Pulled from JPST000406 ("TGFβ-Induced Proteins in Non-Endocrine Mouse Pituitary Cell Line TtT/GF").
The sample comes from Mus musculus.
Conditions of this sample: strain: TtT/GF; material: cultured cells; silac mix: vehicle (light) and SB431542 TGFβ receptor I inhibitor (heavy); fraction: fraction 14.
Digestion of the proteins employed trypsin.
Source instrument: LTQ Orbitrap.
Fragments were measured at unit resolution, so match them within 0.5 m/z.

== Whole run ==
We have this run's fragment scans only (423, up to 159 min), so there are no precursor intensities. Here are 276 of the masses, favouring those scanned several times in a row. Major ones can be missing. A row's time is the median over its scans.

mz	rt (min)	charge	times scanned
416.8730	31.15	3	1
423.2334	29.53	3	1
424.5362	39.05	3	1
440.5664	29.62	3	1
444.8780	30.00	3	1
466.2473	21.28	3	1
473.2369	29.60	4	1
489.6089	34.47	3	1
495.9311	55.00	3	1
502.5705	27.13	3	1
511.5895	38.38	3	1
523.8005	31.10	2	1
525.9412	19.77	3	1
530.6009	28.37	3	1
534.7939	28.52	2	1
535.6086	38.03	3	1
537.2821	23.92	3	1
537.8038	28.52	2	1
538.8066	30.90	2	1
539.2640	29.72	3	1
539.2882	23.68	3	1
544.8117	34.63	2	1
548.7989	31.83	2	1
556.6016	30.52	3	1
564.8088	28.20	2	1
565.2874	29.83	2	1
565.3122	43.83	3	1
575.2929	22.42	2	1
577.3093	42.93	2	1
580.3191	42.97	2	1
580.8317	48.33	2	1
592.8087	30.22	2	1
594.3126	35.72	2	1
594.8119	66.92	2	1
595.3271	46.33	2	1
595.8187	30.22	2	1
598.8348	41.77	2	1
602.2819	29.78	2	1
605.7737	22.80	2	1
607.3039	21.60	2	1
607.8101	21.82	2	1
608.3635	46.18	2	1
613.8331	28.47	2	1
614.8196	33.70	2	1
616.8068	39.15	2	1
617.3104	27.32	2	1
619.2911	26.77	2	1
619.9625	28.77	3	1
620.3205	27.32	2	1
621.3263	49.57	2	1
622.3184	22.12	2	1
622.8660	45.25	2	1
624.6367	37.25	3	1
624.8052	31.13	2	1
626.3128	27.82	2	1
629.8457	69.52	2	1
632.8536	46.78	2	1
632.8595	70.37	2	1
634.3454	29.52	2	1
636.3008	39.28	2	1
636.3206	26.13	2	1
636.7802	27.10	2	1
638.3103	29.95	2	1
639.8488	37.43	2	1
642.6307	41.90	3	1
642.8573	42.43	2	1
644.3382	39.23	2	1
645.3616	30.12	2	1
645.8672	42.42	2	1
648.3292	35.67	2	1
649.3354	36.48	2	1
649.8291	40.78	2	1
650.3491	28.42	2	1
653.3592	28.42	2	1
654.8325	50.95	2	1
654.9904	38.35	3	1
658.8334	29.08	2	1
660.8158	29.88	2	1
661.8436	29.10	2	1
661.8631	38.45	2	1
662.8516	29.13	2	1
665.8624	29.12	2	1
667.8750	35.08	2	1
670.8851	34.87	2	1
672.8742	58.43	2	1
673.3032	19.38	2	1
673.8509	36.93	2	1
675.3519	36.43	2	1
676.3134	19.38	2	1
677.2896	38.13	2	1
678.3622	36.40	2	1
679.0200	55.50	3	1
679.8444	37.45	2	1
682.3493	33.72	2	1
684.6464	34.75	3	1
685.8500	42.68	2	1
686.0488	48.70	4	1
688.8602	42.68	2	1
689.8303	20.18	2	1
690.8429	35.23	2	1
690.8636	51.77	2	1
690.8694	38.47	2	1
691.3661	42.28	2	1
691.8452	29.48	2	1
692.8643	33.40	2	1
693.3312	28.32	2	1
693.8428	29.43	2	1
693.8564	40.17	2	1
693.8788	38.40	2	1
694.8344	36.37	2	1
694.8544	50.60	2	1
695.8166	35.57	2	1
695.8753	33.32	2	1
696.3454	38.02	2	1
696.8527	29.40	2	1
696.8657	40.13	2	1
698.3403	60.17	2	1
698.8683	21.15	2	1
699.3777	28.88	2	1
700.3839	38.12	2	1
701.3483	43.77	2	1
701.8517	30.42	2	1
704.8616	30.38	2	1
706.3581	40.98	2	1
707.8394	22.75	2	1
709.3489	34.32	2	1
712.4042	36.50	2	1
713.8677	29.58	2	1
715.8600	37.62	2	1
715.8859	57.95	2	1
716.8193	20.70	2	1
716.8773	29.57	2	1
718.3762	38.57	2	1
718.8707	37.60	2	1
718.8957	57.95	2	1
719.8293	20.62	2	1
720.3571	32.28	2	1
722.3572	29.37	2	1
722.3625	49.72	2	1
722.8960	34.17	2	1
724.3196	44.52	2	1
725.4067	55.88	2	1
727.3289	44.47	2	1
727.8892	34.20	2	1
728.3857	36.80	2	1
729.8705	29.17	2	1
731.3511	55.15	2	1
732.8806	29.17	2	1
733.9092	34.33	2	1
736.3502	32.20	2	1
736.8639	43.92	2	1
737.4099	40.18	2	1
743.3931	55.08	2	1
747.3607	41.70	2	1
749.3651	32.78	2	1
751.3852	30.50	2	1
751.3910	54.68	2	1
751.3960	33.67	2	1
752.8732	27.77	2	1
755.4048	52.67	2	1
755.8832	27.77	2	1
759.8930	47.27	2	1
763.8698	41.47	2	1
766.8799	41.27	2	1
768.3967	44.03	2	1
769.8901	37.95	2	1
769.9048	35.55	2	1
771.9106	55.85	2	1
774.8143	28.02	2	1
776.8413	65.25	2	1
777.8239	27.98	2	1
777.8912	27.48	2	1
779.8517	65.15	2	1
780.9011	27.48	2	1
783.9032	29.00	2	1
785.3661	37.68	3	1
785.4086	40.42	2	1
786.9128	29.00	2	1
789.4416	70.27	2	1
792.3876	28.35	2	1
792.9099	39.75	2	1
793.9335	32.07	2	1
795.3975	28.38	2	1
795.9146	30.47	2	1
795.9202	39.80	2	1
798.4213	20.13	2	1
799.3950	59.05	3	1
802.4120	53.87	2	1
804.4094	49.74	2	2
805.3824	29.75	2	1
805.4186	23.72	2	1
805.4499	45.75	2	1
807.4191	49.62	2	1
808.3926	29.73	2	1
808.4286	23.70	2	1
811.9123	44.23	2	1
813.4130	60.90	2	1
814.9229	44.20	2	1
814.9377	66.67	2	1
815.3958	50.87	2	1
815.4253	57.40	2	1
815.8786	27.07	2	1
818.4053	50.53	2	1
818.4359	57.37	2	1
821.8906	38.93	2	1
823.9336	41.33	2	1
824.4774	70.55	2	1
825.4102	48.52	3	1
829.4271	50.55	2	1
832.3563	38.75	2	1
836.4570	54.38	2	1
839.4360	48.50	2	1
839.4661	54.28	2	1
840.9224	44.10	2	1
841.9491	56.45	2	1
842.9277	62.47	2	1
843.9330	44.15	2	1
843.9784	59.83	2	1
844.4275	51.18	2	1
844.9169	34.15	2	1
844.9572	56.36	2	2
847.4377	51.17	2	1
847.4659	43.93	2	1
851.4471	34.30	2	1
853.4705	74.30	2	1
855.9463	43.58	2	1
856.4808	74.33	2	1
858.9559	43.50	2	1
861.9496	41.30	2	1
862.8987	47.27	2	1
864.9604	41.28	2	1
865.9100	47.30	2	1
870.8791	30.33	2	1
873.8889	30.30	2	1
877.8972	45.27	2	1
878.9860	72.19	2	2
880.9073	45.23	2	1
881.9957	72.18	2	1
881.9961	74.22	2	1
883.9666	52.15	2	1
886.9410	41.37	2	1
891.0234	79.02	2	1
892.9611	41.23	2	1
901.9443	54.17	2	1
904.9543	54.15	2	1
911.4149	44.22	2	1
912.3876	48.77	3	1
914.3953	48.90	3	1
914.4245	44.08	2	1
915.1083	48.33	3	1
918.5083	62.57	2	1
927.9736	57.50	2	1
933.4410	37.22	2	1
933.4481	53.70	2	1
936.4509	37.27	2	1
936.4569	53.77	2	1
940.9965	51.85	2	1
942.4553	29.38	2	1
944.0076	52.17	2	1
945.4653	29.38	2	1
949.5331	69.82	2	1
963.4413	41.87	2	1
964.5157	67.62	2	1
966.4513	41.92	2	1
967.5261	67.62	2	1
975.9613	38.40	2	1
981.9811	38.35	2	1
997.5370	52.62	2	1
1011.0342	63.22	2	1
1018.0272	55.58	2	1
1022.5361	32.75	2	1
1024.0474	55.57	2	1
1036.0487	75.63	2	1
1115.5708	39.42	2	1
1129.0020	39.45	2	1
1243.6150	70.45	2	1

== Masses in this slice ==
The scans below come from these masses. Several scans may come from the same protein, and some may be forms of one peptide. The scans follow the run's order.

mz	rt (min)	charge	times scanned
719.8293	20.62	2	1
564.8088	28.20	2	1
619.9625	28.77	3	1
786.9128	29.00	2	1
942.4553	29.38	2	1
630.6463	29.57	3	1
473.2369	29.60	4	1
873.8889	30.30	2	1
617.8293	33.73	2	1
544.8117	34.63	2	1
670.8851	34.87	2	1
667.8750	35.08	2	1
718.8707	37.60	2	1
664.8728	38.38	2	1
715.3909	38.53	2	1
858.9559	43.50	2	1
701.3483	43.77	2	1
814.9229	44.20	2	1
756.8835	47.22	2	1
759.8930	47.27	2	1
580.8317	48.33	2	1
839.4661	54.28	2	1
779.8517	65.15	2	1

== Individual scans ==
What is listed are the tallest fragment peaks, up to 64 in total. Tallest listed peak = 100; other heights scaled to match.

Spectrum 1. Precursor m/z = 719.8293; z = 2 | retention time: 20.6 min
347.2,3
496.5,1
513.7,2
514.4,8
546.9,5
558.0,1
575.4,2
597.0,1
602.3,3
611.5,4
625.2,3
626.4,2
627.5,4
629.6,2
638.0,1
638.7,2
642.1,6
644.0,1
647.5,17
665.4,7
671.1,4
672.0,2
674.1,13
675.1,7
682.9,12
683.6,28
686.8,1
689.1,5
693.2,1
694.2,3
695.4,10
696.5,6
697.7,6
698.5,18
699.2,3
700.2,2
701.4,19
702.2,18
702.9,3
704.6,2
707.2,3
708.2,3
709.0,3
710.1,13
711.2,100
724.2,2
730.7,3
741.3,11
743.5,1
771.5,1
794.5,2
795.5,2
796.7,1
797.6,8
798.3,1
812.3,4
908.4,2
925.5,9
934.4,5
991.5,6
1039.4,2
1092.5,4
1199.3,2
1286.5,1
Best hit: C(cam)GETGHVAINC(cam)SK(+6), 99%
From: CCHC-type zinc finger nucleic acid binding protein (Cnbp, P53996)
Annotation:
| m/z | ion |
|---|---|
| 514.4 | y4 |
| 627.5 | y5 |
| 698.5 | y6 |
| 797.6 | y7 |
| 934.4 | y8 |
| 991.5 | y9 |
| 1092.5 | y10 |
| 546.9 | y10^2 |
| 611.5 | y11^2 |
| 347.2 | b3 |
| 642.1 | b6 |
| 741.3 | b7 |
| 812.3 | b8 |
| 925.5 | b9 |
| 1039.4 | b10 |
| 711.2 | prec-H2O^2 |

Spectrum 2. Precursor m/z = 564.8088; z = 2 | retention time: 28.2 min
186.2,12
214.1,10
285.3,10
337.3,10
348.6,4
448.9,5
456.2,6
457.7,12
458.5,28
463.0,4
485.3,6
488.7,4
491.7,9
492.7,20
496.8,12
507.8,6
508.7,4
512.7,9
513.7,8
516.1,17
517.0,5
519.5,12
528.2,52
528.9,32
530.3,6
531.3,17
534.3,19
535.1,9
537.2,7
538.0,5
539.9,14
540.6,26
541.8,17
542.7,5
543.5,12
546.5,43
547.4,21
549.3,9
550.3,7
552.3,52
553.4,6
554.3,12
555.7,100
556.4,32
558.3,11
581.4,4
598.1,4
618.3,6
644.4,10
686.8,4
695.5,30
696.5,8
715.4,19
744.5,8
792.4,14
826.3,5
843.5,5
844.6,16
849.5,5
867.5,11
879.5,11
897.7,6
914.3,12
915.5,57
Best hit: NVAEALGHSPK(+6), 99%
From: Interferon regulatory factor 2-binding protein 1 (Irf2bp1, Q8R3Y8)
Annotation:
| m/z | ion |
|---|---|
| 337.3 | y3 |
| 531.3 | y5 |
| 644.4 | y6 |
| 715.4 | y7 |
| 915.5 | y9 |
| 458.5 | y9^2 |
| 507.8 | y10^2 |
| 214.1 | b2 |
| 285.3 | b3 |
| 485.3 | b5 |
| 792.4 | b8 |
| 879.5 | b9 |
| 897.7 | y9-H2O |
| 581.4 | b6-NH3 |
| 186.2 | a2 |
| 555.7 | prec-H2O^2 |

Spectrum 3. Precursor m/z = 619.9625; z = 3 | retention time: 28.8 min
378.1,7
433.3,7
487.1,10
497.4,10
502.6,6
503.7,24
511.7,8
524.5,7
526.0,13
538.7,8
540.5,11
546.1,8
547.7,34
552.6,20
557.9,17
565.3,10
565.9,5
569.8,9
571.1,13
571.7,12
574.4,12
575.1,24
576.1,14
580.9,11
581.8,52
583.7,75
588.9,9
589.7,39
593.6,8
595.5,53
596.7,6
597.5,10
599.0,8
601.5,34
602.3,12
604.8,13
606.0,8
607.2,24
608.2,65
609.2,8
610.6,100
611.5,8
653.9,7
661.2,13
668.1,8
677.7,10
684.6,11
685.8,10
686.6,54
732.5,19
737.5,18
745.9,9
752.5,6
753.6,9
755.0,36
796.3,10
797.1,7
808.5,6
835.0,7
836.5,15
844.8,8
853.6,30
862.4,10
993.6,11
Best hit: DAYHHLQGQFHEQNK(+6), 99%
From: Golgb1 protein (Golgb1, B2RWW2)
Annotation:
| m/z | ion |
|---|---|
| 524.5 | y4 |
| 661.2 | y5 |
| 808.5 | y6 |
| 993.6 | y8 |
| 497.4 | y8^2 |
| 686.6 | y11^2 |
| 755.0 | y12^2 |
| 836.5 | y13^2 |
| 581.8 | y14^3 |
| 487.1 | b4 |
| 737.5 | b6 |
| 433.3 | b7^2 |
| 526.0 | b9^2 |
| 668.1 | b11^2 |
| 732.5 | b12^2 |
| 796.3 | b13^2 |
| 853.6 | b14^2 |
| 378.1 | y3-NH3 |

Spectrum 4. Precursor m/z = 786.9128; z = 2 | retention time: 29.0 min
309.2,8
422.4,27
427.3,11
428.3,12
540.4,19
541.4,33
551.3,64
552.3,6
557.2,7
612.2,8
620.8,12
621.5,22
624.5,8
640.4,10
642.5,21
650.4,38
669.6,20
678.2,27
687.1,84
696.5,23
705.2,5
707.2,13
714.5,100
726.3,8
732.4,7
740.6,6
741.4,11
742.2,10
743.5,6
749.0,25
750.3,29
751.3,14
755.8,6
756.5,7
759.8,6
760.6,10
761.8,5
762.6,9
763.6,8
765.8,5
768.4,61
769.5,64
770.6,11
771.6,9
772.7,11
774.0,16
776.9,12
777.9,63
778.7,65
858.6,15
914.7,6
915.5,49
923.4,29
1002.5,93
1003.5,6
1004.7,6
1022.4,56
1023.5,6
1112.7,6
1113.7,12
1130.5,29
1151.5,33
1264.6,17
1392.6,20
Best hit: SINQQSGAHVELQR(+6), 99%
From: Far upstream element (FUSE) binding protein 3 (Fubp3, Q3TIX6)
Annotation:
| m/z | ion |
|---|---|
| 309.2 | y2 |
| 422.4 | y3 |
| 551.3 | y4 |
| 650.4 | y5 |
| 858.6 | y7 |
| 915.5 | y8 |
| 1002.5 | y9 |
| 1130.5 | y10 |
| 687.1 | y12^2 |
| 743.5 | y13^2 |
| 923.4 | b9 |
| 1022.4 | b10 |
| 1151.5 | b11 |
| 1264.6 | b12 |
| 1392.6 | b13 |
| 620.8 | y11-H2O^2 |
| 640.4 | b6-H2O |
| 768.4 | b8-H2O |
| 777.9 | prec-H2O^2 |
| 552.3 | y4 iso1 |
| 1003.5 | y9 iso1 |
| 1023.5 | b10 iso1 |

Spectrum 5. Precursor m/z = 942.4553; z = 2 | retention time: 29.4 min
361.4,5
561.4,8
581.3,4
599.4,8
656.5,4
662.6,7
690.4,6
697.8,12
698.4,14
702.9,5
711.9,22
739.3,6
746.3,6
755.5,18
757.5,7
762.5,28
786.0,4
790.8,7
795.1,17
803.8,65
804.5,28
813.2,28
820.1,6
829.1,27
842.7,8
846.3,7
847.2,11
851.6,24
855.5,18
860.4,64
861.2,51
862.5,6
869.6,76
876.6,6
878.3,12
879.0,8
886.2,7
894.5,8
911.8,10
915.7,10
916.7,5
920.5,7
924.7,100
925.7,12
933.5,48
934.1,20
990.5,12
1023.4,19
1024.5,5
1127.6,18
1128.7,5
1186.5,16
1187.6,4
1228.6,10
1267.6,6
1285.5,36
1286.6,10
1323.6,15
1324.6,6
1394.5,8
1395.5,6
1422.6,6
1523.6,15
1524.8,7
Best hit: LNFSHGTHEYHAETIK, 99%
From: Pyruvate kinase PKM (Pkm, P52480)
Annotation:
| m/z | ion |
|---|---|
| 561.4 | y5 |
| 698.4 | y6 |
| 990.5 | y8 |
| 1127.6 | y9 |
| 1228.6 | y10 |
| 1285.5 | y11 |
| 1422.6 | y12 |
| 711.9 | y12^2 |
| 755.5 | y13^2 |
| 829.1 | y14^2 |
| 599.4 | b5 |
| 656.5 | b6 |
| 757.5 | b7 |
| 894.5 | b8 |
| 1023.4 | b9 |
| 1186.5 | b10 |
| 1323.6 | b11 |
| 1394.5 | b12 |
| 697.8 | b12^2 |
| 1523.6 | b13 |
| 762.5 | b13^2 |
| 869.6 | b15^2 |
| 1267.6 | y11-H2O |
| 702.9 | y12-H2O^2 |
| 746.3 | y13-H2O^2 |
| 820.1 | y14-H2O^2 |
| 581.3 | b5-H2O |
| 739.3 | b7-H2O |
| 803.8 | b14-H2O^2 |
| 860.4 | b15-H2O^2 |
| 933.5 | prec-H2O^2 |
| 1024.5 | b9 iso1 |
| 1128.7 | y9 iso1 |
| 1187.6 | b10 iso1 |
| 1286.6 | y11 iso1 |
| 1324.6 | b11 iso1 |
| 1395.5 | b12 iso1 |
| 1524.8 | b13 iso1 |

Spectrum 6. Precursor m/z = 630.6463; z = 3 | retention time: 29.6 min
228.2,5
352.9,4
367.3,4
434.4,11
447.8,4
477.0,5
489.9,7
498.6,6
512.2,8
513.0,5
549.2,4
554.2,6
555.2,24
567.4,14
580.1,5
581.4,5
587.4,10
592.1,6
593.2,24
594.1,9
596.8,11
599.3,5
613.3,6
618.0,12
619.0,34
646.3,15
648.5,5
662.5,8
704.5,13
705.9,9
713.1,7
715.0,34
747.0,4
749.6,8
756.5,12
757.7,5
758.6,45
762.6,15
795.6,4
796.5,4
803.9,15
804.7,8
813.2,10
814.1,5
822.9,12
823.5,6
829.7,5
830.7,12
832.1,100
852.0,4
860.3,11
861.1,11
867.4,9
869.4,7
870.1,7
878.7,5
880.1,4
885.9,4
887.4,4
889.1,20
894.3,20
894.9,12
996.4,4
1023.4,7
Relative to scan 5, the neutral mass is about 6.02 Da heavier. Shared peaks include that scan's b5, b8, b9, b13^2 and b15^2. Moved by the same mass, divided by the ion's charge: scan 5's y6 to 704.5, y8 to 996.4, y12^2 to 715.0, y13^2 to 758.6, y14^2 to 832.1.
Best hit: LNFSHGTHEYHAETIK(+6), 99%
From: Pyruvate kinase PKM (Pkm, P52480)
Annotation:
| m/z | ion |
|---|---|
| 367.3 | y3 |
| 704.5 | y6 |
| 867.4 | y7 |
| 996.4 | y8 |
| 618.0 | y10^2 |
| 646.3 | y11^2 |
| 715.0 | y12^2 |
| 758.6 | y13^2 |
| 832.1 | y14^2 |
| 555.2 | y14^3 |
| 889.1 | y15^2 |
| 593.2 | y15^3 |
| 228.2 | b2 |
| 599.3 | b5 |
| 894.3 | b8 |
| 447.8 | b8^2 |
| 1023.4 | b9 |
| 512.2 | b9^2 |
| 662.5 | b11^2 |
| 762.6 | b13^2 |
| 813.2 | b14^2 |
| 869.4 | b15^2 |
| 705.9 | y12-H2O^2 |
| 822.9 | y14-H2O^2 |
| 803.9 | b14-H2O^2 |
| 860.3 | b15-H2O^2 |
| 434.4 | y7^2 or a4 |
| 567.4 | y5 or y9^2 |

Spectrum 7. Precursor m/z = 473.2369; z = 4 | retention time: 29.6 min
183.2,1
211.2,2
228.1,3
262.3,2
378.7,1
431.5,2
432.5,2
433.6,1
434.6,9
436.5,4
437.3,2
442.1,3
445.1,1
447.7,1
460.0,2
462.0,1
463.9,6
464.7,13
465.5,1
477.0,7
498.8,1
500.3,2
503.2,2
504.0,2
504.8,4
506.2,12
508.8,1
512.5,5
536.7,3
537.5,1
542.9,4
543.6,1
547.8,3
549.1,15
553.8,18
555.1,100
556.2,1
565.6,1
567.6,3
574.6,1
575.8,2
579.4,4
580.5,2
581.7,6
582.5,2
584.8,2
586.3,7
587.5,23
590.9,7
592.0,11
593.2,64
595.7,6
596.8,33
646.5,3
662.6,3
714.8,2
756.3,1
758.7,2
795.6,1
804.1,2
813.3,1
The same neutral mass as scan 6, in a different charge state and at about the same time. The peaks in common include scan 6's b2, b9^2, y11^2, y12^2, y14^3 and y15^3.
Best hit: LNFSHGTHEYHAETIK(+6), 99%
From: Pyruvate kinase PKM (Pkm, P52480)
Annotation:
| m/z | ion |
|---|---|
| 434.6 | y7^2 |
| 646.5 | y11^2 |
| 714.8 | y12^2 |
| 506.2 | y13^3 |
| 555.1 | y14^3 |
| 593.2 | y15^3 |
| 228.1 | b2 |
| 512.5 | b9^2 |
| 211.2 | b2-NH3 |

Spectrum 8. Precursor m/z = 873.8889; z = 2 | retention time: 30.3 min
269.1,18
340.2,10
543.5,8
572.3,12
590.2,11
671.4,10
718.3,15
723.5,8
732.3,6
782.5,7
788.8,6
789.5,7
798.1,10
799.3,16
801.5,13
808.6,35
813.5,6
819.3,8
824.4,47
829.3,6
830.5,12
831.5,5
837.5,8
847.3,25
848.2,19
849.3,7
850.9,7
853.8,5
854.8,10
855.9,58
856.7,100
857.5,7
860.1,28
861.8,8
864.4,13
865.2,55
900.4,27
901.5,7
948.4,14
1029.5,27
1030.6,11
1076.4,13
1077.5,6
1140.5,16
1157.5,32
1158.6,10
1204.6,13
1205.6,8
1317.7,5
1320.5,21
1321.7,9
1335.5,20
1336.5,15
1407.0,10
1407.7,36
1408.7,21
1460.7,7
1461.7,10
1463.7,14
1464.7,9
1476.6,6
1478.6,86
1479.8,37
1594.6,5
Best hit: MHASYQETQQMQMK(+6), 99%
From: Kinectin (Ktn1, Q61595)
Annotation:
| m/z | ion |
|---|---|
| 671.4 | y5 |
| 900.4 | y7 |
| 1029.5 | y8 |
| 1157.5 | y9 |
| 1320.5 | y10 |
| 1407.7 | y11 |
| 1478.6 | y12 |
| 808.6 | y13^2 |
| 269.1 | b2 |
| 340.2 | b3 |
| 590.2 | b5 |
| 718.3 | b6 |
| 847.3 | b7 |
| 948.4 | b8 |
| 1076.4 | b9 |
| 1204.6 | b10 |
| 1335.5 | b11 |
| 1463.7 | b12 |
| 732.3 | b12^2 |
| 1594.6 | b13 |
| 798.1 | b13^2 |
| 782.5 | y6-NH3 |
| 1140.5 | y9-NH3 |
| 1460.7 | y12-H2O |
| 1461.7 | y12-NH3 |
| 572.3 | b5-H2O |
| 829.3 | b7-H2O |
| 819.3 | a7 |
| 799.3 | y6 or y13-H2O^2 |
| 865.2 | prec-H2O^2 |
| 901.5 | y7 iso1 |
| 1030.6 | y8 iso1 |
| 1077.5 | b9 iso1 |
| 1158.6 | y9 iso1 |
| 1205.6 | b10 iso1 |
| 1336.5 | b11 iso1 |
| 1408.7 | y11 iso1 |
| 1464.7 | b12 iso1 |
| 1479.8 | y12 iso1 |

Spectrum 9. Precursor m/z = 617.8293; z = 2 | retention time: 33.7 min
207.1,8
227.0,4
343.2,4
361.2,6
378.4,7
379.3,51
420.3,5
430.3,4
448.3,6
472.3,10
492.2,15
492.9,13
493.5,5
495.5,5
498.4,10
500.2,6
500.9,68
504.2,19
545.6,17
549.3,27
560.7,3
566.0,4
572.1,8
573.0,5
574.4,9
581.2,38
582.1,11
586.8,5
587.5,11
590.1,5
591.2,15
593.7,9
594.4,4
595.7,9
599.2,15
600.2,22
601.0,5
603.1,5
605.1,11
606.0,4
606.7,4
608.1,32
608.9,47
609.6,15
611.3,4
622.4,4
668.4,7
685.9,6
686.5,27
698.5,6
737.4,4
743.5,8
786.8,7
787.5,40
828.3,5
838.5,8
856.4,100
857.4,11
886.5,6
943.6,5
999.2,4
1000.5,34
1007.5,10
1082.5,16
Best hit: SFGGVTHGLPEK(+6), 99%
From: Very long-chain specific acyl-CoA dehydrogenase, mitochondrial (Acadvl, P50544)
Annotation:
| m/z | ion |
|---|---|
| 379.3 | y3 |
| 492.2 | y4 |
| 686.5 | y6 |
| 787.5 | y7 |
| 886.5 | y8 |
| 943.6 | y9 |
| 472.3 | y9^2 |
| 1000.5 | y10 |
| 500.9 | y10^2 |
| 574.4 | y11^2 |
| 448.3 | b5 |
| 743.5 | b8 |
| 856.4 | b9 |
| 1082.5 | b11 |
| 361.2 | y3-H2O |
| 430.3 | b5-H2O |
| 838.5 | b9-H2O |
| 207.1 | a2 |
| 420.3 | a5 |
| 549.3 | y5 or b6 |
| 608.9 | prec-H2O^2 |
| 857.4 | b9 iso1 |

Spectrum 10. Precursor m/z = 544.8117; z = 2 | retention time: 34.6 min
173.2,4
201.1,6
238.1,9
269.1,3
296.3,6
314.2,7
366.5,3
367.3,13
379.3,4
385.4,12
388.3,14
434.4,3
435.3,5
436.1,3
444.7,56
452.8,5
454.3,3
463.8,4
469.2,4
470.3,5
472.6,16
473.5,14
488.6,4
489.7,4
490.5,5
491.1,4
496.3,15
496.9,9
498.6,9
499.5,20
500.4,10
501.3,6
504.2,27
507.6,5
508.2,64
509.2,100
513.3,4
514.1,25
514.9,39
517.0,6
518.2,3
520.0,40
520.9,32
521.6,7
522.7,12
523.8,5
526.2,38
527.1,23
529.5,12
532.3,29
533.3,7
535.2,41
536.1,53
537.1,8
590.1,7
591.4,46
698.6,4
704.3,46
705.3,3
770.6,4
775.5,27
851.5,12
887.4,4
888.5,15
Best hit: SILALSHEGR(+6), 99%
From: Prostaglandin F2 receptor negative regulator (Ptgfrn, Q9WV91)
Annotation:
| m/z | ion |
|---|---|
| 238.1 | y2 |
| 591.4 | y5 |
| 704.3 | y6 |
| 775.5 | y7 |
| 388.3 | y7^2 |
| 888.5 | y8 |
| 444.7 | y8^2 |
| 201.1 | b2 |
| 314.2 | b3 |
| 385.4 | b4 |
| 851.5 | b8 |
| 296.3 | b3-H2O |
| 173.2 | a2 |
| 367.3 | y3 or b4-H2O |
| 536.1 | prec-H2O^2 |
| 705.3 | y6 iso1 |

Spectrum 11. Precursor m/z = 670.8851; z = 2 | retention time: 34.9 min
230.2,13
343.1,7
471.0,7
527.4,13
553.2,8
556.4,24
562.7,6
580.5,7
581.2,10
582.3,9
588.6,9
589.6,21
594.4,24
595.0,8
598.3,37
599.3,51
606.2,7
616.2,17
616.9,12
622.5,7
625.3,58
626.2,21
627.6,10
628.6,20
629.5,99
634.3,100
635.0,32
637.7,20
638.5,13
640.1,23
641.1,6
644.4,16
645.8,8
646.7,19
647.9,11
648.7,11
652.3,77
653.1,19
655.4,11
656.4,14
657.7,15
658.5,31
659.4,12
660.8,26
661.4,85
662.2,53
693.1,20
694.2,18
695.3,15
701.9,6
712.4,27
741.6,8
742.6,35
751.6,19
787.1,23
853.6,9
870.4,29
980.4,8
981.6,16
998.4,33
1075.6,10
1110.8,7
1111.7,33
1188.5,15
Best hit: TQIQQLPEHIK(+6), 99%
From: Small ribosomal subunit protein uS10m (Mrps10, Q80ZK0)
Annotation:
| m/z | ion |
|---|---|
| 629.5 | y5 |
| 742.6 | y6 |
| 870.4 | y7 |
| 998.4 | y8 |
| 1111.7 | y9 |
| 556.4 | y9^2 |
| 230.2 | b2 |
| 343.1 | b3 |
| 471.0 | b4 |
| 599.3 | b5 |
| 712.4 | b6 |
| 1075.6 | b9 |
| 1188.5 | b10 |
| 595.0 | b10^2 |
| 853.6 | y7-NH3 |
| 981.6 | y8-NH3 |
| 581.2 | b5-H2O |
| 661.4 | prec-H2O^2 |

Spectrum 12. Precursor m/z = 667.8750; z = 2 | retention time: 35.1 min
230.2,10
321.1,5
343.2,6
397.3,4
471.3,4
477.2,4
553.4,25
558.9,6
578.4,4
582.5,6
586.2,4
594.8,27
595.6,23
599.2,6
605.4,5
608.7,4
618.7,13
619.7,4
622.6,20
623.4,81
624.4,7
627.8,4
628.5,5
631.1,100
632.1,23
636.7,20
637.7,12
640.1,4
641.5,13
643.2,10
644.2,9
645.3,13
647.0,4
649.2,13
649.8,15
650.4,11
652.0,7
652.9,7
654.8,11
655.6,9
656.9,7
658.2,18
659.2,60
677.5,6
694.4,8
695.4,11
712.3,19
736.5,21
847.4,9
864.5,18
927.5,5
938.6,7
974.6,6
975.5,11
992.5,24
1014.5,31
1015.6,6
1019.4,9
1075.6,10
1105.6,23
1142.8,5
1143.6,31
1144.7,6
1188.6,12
Against scan 11, this peptide measures about 6.02 Da lighter. Shared peaks include scan 11's b3, b4, b5, b6, b9, b10 and b10^2. Shifted by that mass: that scan's y5 to 623.4, y6 to 736.5, y7 to 864.5, y8 to 992.5, y9 to 1105.6.
Best hit: TQIQQLPEHIK, 99%
From: Small ribosomal subunit protein uS10m (Mrps10, Q80ZK0)
Annotation:
| m/z | ion |
|---|---|
| 397.3 | y3 |
| 623.4 | y5 |
| 736.5 | y6 |
| 864.5 | y7 |
| 992.5 | y8 |
| 1105.6 | y9 |
| 553.4 | y9^2 |
| 343.2 | b3 |
| 471.3 | b4 |
| 599.2 | b5 |
| 712.3 | b6 |
| 938.6 | b8 |
| 1075.6 | b9 |
| 1188.6 | b10 |
| 594.8 | b10^2 |
| 605.4 | y5-H2O |
| 847.4 | y7-NH3 |
| 974.6 | y8-H2O |
| 975.5 | y8-NH3 |
| 694.4 | b6-H2O |
| 659.2 | prec-H2O^2 |
| 624.4 | y5 iso1 |

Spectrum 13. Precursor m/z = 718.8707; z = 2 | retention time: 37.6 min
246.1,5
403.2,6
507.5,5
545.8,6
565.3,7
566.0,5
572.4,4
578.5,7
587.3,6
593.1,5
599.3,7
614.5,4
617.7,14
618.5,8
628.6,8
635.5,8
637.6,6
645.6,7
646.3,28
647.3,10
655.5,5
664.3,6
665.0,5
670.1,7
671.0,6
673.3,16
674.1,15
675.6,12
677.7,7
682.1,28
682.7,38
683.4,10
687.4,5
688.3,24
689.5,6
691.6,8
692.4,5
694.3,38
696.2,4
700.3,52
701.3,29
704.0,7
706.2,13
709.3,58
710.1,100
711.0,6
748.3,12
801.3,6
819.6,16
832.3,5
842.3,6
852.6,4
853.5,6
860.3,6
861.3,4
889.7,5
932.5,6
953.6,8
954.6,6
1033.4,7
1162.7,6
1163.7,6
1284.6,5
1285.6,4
Best hit: MASGHTFQPDLVK(+6), 70%; something unlisted, 30%
From: Acetoacetyl-CoA synthetase (Aacs, Q9D2R0), if the peptide is right
Annotation:
| m/z | ion |
|---|---|
| 852.6 | y7 |
| 953.6 | y8 |
| 545.8 | y9^2 |
| 617.7 | y11^2 |
| 860.3 | b8 |
| 1284.6 | b12 |
| 687.4 | y6-H2O |
| 688.3 | y6-NH3 |
| 842.3 | b8-H2O |
| 832.3 | a8 |
| 710.1 | prec-H2O^2 |
| 861.3 | b8 iso1 |
| 954.6 | y8 iso1 |
| 1285.6 | b12 iso1 |

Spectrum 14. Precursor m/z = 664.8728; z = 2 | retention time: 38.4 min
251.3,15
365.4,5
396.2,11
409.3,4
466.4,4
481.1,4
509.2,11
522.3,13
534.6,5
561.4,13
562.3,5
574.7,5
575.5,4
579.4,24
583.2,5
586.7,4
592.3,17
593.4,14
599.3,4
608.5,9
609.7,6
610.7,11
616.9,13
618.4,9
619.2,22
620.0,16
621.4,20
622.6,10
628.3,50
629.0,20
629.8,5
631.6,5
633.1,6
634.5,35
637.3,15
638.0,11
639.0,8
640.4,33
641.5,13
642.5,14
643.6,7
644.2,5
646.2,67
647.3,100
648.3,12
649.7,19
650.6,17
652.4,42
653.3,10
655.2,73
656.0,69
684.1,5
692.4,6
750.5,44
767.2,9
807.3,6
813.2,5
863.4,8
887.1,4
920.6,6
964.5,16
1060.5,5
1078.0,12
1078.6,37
Best hit: LHNTIIDINNR(+6), 99%
From: Structural maintenance of chromosomes protein 4 (Smc4, Q8CG47)
Annotation:
| m/z | ion |
|---|---|
| 409.3 | y3 |
| 522.3 | y4 |
| 637.3 | y5 |
| 750.5 | y6 |
| 863.4 | y7 |
| 964.5 | y8 |
| 1078.6 | y9 |
| 608.5 | y10^2 |
| 251.3 | b2 |
| 579.4 | b5 |
| 692.4 | b6 |
| 807.3 | b7 |
| 920.6 | b8 |
| 1060.5 | y9-H2O |
| 599.3 | y10-H2O^2 |
| 561.4 | b5-H2O |

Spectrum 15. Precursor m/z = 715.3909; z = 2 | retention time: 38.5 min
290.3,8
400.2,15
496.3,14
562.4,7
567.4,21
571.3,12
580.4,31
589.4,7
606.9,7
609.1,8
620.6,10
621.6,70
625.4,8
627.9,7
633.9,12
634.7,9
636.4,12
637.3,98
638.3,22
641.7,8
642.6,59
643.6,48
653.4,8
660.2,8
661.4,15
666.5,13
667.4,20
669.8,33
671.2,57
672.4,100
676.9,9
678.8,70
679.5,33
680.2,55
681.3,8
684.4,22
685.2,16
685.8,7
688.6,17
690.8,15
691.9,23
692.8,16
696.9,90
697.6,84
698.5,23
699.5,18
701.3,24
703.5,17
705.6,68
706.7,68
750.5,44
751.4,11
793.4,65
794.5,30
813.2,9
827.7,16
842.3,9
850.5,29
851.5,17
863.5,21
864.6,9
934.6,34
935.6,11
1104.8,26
Best hit: STHGLAILGPENSK(+6), 99%
From: Presequence protease, mitochondrial (Pitrm1, Q8K411)
Annotation:
| m/z | ion |
|---|---|
| 580.4 | y5 |
| 637.3 | y6 |
| 750.5 | y7 |
| 863.5 | y8 |
| 934.6 | y9 |
| 1104.8 | y11 |
| 621.6 | y12^2 |
| 496.3 | b5 |
| 567.4 | b6 |
| 793.4 | b8 |
| 850.5 | b9 |
| 562.4 | y5-H2O |
| 638.3 | y6 iso1 |
| 751.4 | y7 iso1 |
| 794.5 | b8 iso1 |
| 851.5 | b9 iso1 |
| 864.6 | y8 iso1 |
| 935.6 | y9 iso1 |

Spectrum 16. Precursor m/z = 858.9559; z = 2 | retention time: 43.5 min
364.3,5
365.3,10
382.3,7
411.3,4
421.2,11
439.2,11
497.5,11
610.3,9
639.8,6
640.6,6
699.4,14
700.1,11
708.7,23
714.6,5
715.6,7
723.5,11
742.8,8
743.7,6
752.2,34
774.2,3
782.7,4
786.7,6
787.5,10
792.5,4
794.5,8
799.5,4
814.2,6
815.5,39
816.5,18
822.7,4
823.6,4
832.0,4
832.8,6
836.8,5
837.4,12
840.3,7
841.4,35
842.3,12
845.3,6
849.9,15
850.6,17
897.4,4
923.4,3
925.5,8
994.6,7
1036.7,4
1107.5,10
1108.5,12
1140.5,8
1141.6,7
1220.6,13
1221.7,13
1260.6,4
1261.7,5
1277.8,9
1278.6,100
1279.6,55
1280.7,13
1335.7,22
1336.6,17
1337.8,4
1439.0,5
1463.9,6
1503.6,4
Best hit: TLSHPQQMALLDQTK(+6), 99%
From: Talin-1 (Tln1, P26039)
Annotation:
| m/z | ion |
|---|---|
| 382.3 | y3 |
| 610.3 | y5 |
| 723.5 | y6 |
| 794.5 | y7 |
| 925.5 | y8 |
| 1278.6 | y11 |
| 639.8 | y11^2 |
| 752.2 | y13^2 |
| 439.2 | b4 |
| 792.5 | b7 |
| 923.4 | b8 |
| 994.6 | b9 |
| 1107.5 | b10 |
| 1220.6 | b11 |
| 1335.7 | b12 |
| 1463.9 | b13 |
| 364.3 | y3-H2O |
| 365.3 | y3-NH3 |
| 1036.7 | y9-NH3 |
| 1261.7 | y11-NH3 |
| 699.4 | y12-H2O^2 |
| 799.5 | y14-H2O^2 |
| 421.2 | b4-H2O |
| 411.3 | a4 |
| 849.9 | prec-H2O^2 |
| 1221.7 | b11 iso1 |
| 1279.6 | y11 iso1 |
| 1336.6 | b12 iso1 |

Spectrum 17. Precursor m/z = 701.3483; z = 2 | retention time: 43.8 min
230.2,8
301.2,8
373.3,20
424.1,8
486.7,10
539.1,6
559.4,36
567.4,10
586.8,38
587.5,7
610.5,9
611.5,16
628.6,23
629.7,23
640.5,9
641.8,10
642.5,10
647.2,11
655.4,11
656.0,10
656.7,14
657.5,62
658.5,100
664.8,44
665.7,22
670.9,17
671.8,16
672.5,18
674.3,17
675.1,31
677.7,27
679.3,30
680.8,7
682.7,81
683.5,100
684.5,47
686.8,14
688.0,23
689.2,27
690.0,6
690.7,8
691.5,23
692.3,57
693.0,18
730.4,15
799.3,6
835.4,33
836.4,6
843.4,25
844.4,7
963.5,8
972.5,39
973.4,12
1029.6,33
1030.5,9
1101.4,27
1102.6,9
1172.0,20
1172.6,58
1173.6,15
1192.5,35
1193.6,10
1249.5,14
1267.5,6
Best hit: TQAEHYLWYGK(+6), 99%
From: Advillin (Avil, O88398)
Annotation:
| m/z | ion |
|---|---|
| 373.3 | y3 |
| 559.4 | y4 |
| 672.5 | y5 |
| 835.4 | y6 |
| 972.5 | y7 |
| 486.7 | y7^2 |
| 1101.4 | y8 |
| 1172.6 | y9 |
| 586.8 | y9^2 |
| 230.2 | b2 |
| 301.2 | b3 |
| 567.4 | b5 |
| 730.4 | b6 |
| 843.4 | b7 |
| 1029.6 | b8 |
| 1192.5 | b9 |
| 1249.5 | b10 |
| 655.4 | y5-NH3 |
| 539.1 | a5 |
| 692.3 | prec-H2O^2 |
| 836.4 | y6 iso1 |
| 844.4 | b7 iso1 |
| 973.4 | y7 iso1 |
| 1030.5 | b8 iso1 |
| 1173.6 | y9 iso1 |
| 1193.6 | b9 iso1 |

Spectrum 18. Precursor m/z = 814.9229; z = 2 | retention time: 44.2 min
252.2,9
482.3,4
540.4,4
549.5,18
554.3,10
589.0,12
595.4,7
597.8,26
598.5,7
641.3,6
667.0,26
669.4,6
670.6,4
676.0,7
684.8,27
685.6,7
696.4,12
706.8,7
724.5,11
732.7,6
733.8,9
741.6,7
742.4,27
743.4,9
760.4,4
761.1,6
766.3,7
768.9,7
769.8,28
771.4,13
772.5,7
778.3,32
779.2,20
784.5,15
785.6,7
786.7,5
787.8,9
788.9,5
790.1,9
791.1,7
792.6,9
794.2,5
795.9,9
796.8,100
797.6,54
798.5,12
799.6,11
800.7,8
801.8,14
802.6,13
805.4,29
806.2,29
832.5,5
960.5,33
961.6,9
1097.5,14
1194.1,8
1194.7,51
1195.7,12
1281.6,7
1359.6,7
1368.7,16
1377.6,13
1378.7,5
Best hit: FLSSPHYTTLTEAR(+6), 99%
From: Alpha-mannosidase 2 (Man2a1, P27046)
Annotation:
| m/z | ion |
|---|---|
| 252.2 | y2 |
| 482.3 | y4 |
| 595.4 | y5 |
| 696.4 | y6 |
| 960.5 | y8 |
| 1097.5 | y9 |
| 549.5 | y9^2 |
| 1194.7 | y10 |
| 597.8 | y10^2 |
| 1281.6 | y11 |
| 1368.7 | y12 |
| 684.8 | y12^2 |
| 741.6 | y13^2 |
| 669.4 | b6 |
| 832.5 | b7 |
| 1377.6 | b12 |
| 540.4 | y9-H2O^2 |
| 589.0 | y10-H2O^2 |
| 676.0 | y12-H2O^2 |
| 1359.6 | b12-H2O |
| 961.6 | y8 iso1 |
| 1195.7 | y10 iso1 |
| 1378.7 | b12 iso1 |

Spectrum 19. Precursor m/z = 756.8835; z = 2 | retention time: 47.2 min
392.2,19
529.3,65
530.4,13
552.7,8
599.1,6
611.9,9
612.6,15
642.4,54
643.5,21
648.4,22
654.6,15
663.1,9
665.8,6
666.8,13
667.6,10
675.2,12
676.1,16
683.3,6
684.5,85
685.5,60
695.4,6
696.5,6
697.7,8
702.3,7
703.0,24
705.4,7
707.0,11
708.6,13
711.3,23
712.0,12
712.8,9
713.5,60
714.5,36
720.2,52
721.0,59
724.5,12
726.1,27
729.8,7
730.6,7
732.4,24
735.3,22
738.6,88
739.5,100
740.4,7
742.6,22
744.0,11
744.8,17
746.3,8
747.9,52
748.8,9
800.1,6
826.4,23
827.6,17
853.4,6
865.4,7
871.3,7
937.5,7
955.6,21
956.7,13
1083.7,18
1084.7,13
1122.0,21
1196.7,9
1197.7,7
Best hit: TSQLQEALLHC(cam)GR, 98%
From: Dystonin (Dst, Q91ZU6)
Annotation:
| m/z | ion |
|---|---|
| 392.2 | y3 |
| 529.3 | y4 |
| 642.4 | y5 |
| 826.4 | y7 |
| 955.6 | y8 |
| 1083.7 | y9 |
| 1196.7 | y10 |
| 599.1 | y10^2 |
| 663.1 | y11^2 |
| 937.5 | y8-H2O |
| 853.4 | b8-H2O |
| 747.9 | prec-H2O^2 |
| 530.4 | y4 iso1 |
| 643.5 | y5 iso1 |
| 956.7 | y8 iso1 |
| 1084.7 | y9 iso1 |
| 1197.7 | y10 iso1 |

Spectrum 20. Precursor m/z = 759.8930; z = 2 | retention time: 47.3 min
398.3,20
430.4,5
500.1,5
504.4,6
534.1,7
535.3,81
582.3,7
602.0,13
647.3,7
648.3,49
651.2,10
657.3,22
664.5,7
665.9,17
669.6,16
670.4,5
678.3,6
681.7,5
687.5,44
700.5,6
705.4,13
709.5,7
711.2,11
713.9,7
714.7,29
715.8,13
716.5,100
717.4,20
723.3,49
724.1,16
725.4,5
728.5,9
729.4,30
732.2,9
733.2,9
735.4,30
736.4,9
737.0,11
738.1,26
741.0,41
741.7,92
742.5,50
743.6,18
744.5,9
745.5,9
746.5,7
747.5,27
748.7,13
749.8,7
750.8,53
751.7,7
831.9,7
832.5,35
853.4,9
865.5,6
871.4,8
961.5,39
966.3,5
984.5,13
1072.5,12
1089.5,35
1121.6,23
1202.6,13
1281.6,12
Against scan 19, this peptide measures about 6.02 Da heavier. Shifted by that mass: scan 19's y3 to 398.3, y4 to 535.3, y5 to 648.3, y7 to 832.5, y8 to 961.5.
Best hit: TSQLQEALLHC(cam)GR(+6), 99%
From: Dystonin (Dst, Q91ZU6)
Annotation:
| m/z | ion |
|---|---|
| 398.3 | y3 |
| 535.3 | y4 |
| 648.3 | y5 |
| 832.5 | y7 |
| 961.5 | y8 |
| 1089.5 | y9 |
| 1202.6 | y10 |
| 602.0 | y10^2 |
| 665.9 | y11^2 |
| 709.5 | y12^2 |
| 430.4 | b4 |
| 871.4 | b8 |
| 984.5 | b9 |
| 1121.6 | b10 |
| 1281.6 | b11 |
| 1072.5 | y9-NH3 |
| 700.5 | y12-H2O^2 |
| 853.4 | b8-H2O |
| 750.8 | prec-H2O^2 |

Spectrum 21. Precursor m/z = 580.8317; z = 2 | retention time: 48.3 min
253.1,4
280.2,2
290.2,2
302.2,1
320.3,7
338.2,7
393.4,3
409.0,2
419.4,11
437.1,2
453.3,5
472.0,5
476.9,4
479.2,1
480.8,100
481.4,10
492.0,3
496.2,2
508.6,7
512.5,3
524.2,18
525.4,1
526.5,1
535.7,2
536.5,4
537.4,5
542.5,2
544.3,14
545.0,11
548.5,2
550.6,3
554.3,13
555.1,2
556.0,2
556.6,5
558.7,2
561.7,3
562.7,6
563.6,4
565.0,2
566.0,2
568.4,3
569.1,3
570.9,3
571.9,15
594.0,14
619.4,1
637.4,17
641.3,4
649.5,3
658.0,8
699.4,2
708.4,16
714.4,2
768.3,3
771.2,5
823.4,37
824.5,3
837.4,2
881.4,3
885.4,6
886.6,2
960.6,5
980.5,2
Best hit: SLHDAIMIVR(+6), 99%
From: T-complex protein 1 subunit eta (Cct7, P80313)
Annotation:
| m/z | ion |
|---|---|
| 280.2 | y2 |
| 393.4 | y3 |
| 637.4 | y5 |
| 708.4 | y6 |
| 823.4 | y7 |
| 960.6 | y8 |
| 480.8 | y8^2 |
| 537.4 | y9^2 |
| 338.2 | b3 |
| 453.3 | b4 |
| 768.3 | b7 |
| 881.4 | b8 |
| 980.5 | b9 |
| 496.2 | a5 |
| 524.2 | b5 or y4 |
| 571.9 | prec-H2O^2 |
| 824.5 | y7 iso1 |

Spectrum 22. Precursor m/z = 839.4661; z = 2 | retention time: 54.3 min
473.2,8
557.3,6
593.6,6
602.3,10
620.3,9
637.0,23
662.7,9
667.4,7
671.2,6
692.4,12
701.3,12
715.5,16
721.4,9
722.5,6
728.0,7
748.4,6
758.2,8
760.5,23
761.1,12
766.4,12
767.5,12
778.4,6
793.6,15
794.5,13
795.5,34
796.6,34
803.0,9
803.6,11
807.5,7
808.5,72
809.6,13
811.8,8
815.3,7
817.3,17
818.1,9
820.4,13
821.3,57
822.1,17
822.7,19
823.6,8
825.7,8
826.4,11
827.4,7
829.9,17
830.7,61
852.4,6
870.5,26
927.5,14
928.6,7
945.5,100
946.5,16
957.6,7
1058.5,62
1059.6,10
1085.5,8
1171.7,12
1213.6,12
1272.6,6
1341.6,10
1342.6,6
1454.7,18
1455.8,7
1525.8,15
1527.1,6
Best hit: YLETLLHSQQQLAK(+6), 99%
From: Sorting nexin-1 (Snx1, Q9WV80)
Annotation:
| m/z | ion |
|---|---|
| 593.6 | y5 |
| 721.4 | y6 |
| 808.5 | y7 |
| 945.5 | y8 |
| 473.2 | y8^2 |
| 1058.5 | y9 |
| 1171.7 | y10 |
| 1272.6 | y11 |
| 637.0 | y11^2 |
| 701.3 | y12^2 |
| 758.2 | y13^2 |
| 620.3 | b5 |
| 870.5 | b7 |
| 957.6 | b8 |
| 1085.5 | b9 |
| 1213.6 | b10 |
| 1341.6 | b11 |
| 1454.7 | b12 |
| 728.0 | b12^2 |
| 1525.8 | b13 |
| 927.5 | y8-H2O |
| 602.3 | b5-H2O |
| 715.5 | b6-H2O |
| 852.4 | b7-H2O |
| 830.7 | prec-H2O^2 |
| 809.6 | y7 iso1 |
| 946.5 | y8 iso1 |
| 1059.6 | y9 iso1 |
| 1342.6 | b11 iso1 |
| 1455.8 | b12 iso1 |

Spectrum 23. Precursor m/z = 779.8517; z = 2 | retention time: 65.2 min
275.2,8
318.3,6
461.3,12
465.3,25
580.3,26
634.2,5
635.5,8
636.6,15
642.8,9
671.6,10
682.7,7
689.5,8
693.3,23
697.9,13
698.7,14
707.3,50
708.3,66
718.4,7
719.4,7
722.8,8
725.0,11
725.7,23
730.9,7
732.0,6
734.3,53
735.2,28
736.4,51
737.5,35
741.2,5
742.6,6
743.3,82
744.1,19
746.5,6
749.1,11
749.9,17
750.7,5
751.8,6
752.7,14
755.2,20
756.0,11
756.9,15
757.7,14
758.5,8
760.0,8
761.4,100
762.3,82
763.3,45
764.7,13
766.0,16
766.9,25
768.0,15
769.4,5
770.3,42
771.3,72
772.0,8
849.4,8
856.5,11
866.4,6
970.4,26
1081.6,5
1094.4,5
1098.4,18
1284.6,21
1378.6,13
Best hit: NC(cam)WQNYLDFHR(+6), 99%
From: Cytochrome c oxidase subunit 6B1 (Cox6b1, P56391)
Annotation:
| m/z | ion |
|---|---|
| 318.3 | y2 |
| 465.3 | y3 |
| 580.3 | y4 |
| 693.3 | y5 |
| 856.5 | y6 |
| 970.4 | y7 |
| 1098.4 | y8 |
| 1284.6 | y9 |
| 642.8 | y9^2 |
| 722.8 | y10^2 |
| 275.2 | b2 |
| 461.3 | b3 |
| 866.4 | b6 |
| 1094.4 | b8 |
| 1378.6 | b10 |
| 1081.6 | y8-NH3 |
| 849.4 | b6-NH3 |

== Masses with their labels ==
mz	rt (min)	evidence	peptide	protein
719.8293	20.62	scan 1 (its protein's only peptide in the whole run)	C(cam)GETGHVAINC(cam)SK(+6)	Cnbp (rests on one peptide)
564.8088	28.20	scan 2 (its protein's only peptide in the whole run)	NVAEALGHSPK(+6)	Irf2bp1 (rests on one peptide)
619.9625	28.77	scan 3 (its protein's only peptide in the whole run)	DAYHHLQGQFHEQNK(+6)	Golgb1 (rests on one peptide)
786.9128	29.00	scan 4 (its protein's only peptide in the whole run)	SINQQSGAHVELQR(+6)	Fubp3 (rests on one peptide)
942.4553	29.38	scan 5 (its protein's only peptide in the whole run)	LNFSHGTHEYHAETIK	Pkm (rests on one peptide)
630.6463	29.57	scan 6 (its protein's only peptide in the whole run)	LNFSHGTHEYHAETIK(+6)	Pkm (rests on one peptide)
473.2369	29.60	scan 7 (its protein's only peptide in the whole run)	LNFSHGTHEYHAETIK(+6)	Pkm (rests on one peptide)
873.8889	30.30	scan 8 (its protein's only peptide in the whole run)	MHASYQETQQMQMK(+6)	Ktn1 (rests on one peptide)
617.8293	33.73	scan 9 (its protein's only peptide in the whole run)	SFGGVTHGLPEK(+6)	Acadvl (rests on one peptide)
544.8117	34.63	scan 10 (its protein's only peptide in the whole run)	SILALSHEGR(+6)	Ptgfrn (rests on one peptide)
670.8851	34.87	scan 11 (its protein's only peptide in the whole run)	TQIQQLPEHIK(+6)	Mrps10 (rests on one peptide)
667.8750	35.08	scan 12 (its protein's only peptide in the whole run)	TQIQQLPEHIK	Mrps10 (rests on one peptide)
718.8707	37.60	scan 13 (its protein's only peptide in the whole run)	MASGHTFQPDLVK(+6) (uncertain)	Aacs, if the peptide is right (rests on one peptide)
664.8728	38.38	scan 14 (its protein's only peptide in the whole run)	LHNTIIDINNR(+6)	Smc4 (rests on one peptide)
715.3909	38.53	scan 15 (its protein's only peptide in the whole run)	STHGLAILGPENSK(+6)	Pitrm1 (rests on one peptide)
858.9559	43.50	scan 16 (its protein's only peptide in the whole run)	TLSHPQQMALLDQTK(+6)	Tln1 (rests on one peptide)
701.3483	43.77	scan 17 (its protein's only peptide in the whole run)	TQAEHYLWYGK(+6)	Avil (rests on one peptide)
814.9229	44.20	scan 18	FLSSPHYTTLTEAR(+6)	Man2a1
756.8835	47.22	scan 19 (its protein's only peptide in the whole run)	TSQLQEALLHC(cam)GR	Dst (rests on one peptide)
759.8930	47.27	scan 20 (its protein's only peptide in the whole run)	TSQLQEALLHC(cam)GR(+6)	Dst (rests on one peptide)
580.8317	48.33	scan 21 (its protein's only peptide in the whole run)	SLHDAIMIVR(+6)	Cct7 (rests on one peptide)
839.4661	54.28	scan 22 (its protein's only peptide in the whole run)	YLETLLHSQQQLAK(+6)	Snx1 (rests on one peptide)
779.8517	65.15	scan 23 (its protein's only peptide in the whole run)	NC(cam)WQNYLDFHR(+6)	Cox6b1 (rests on one peptide)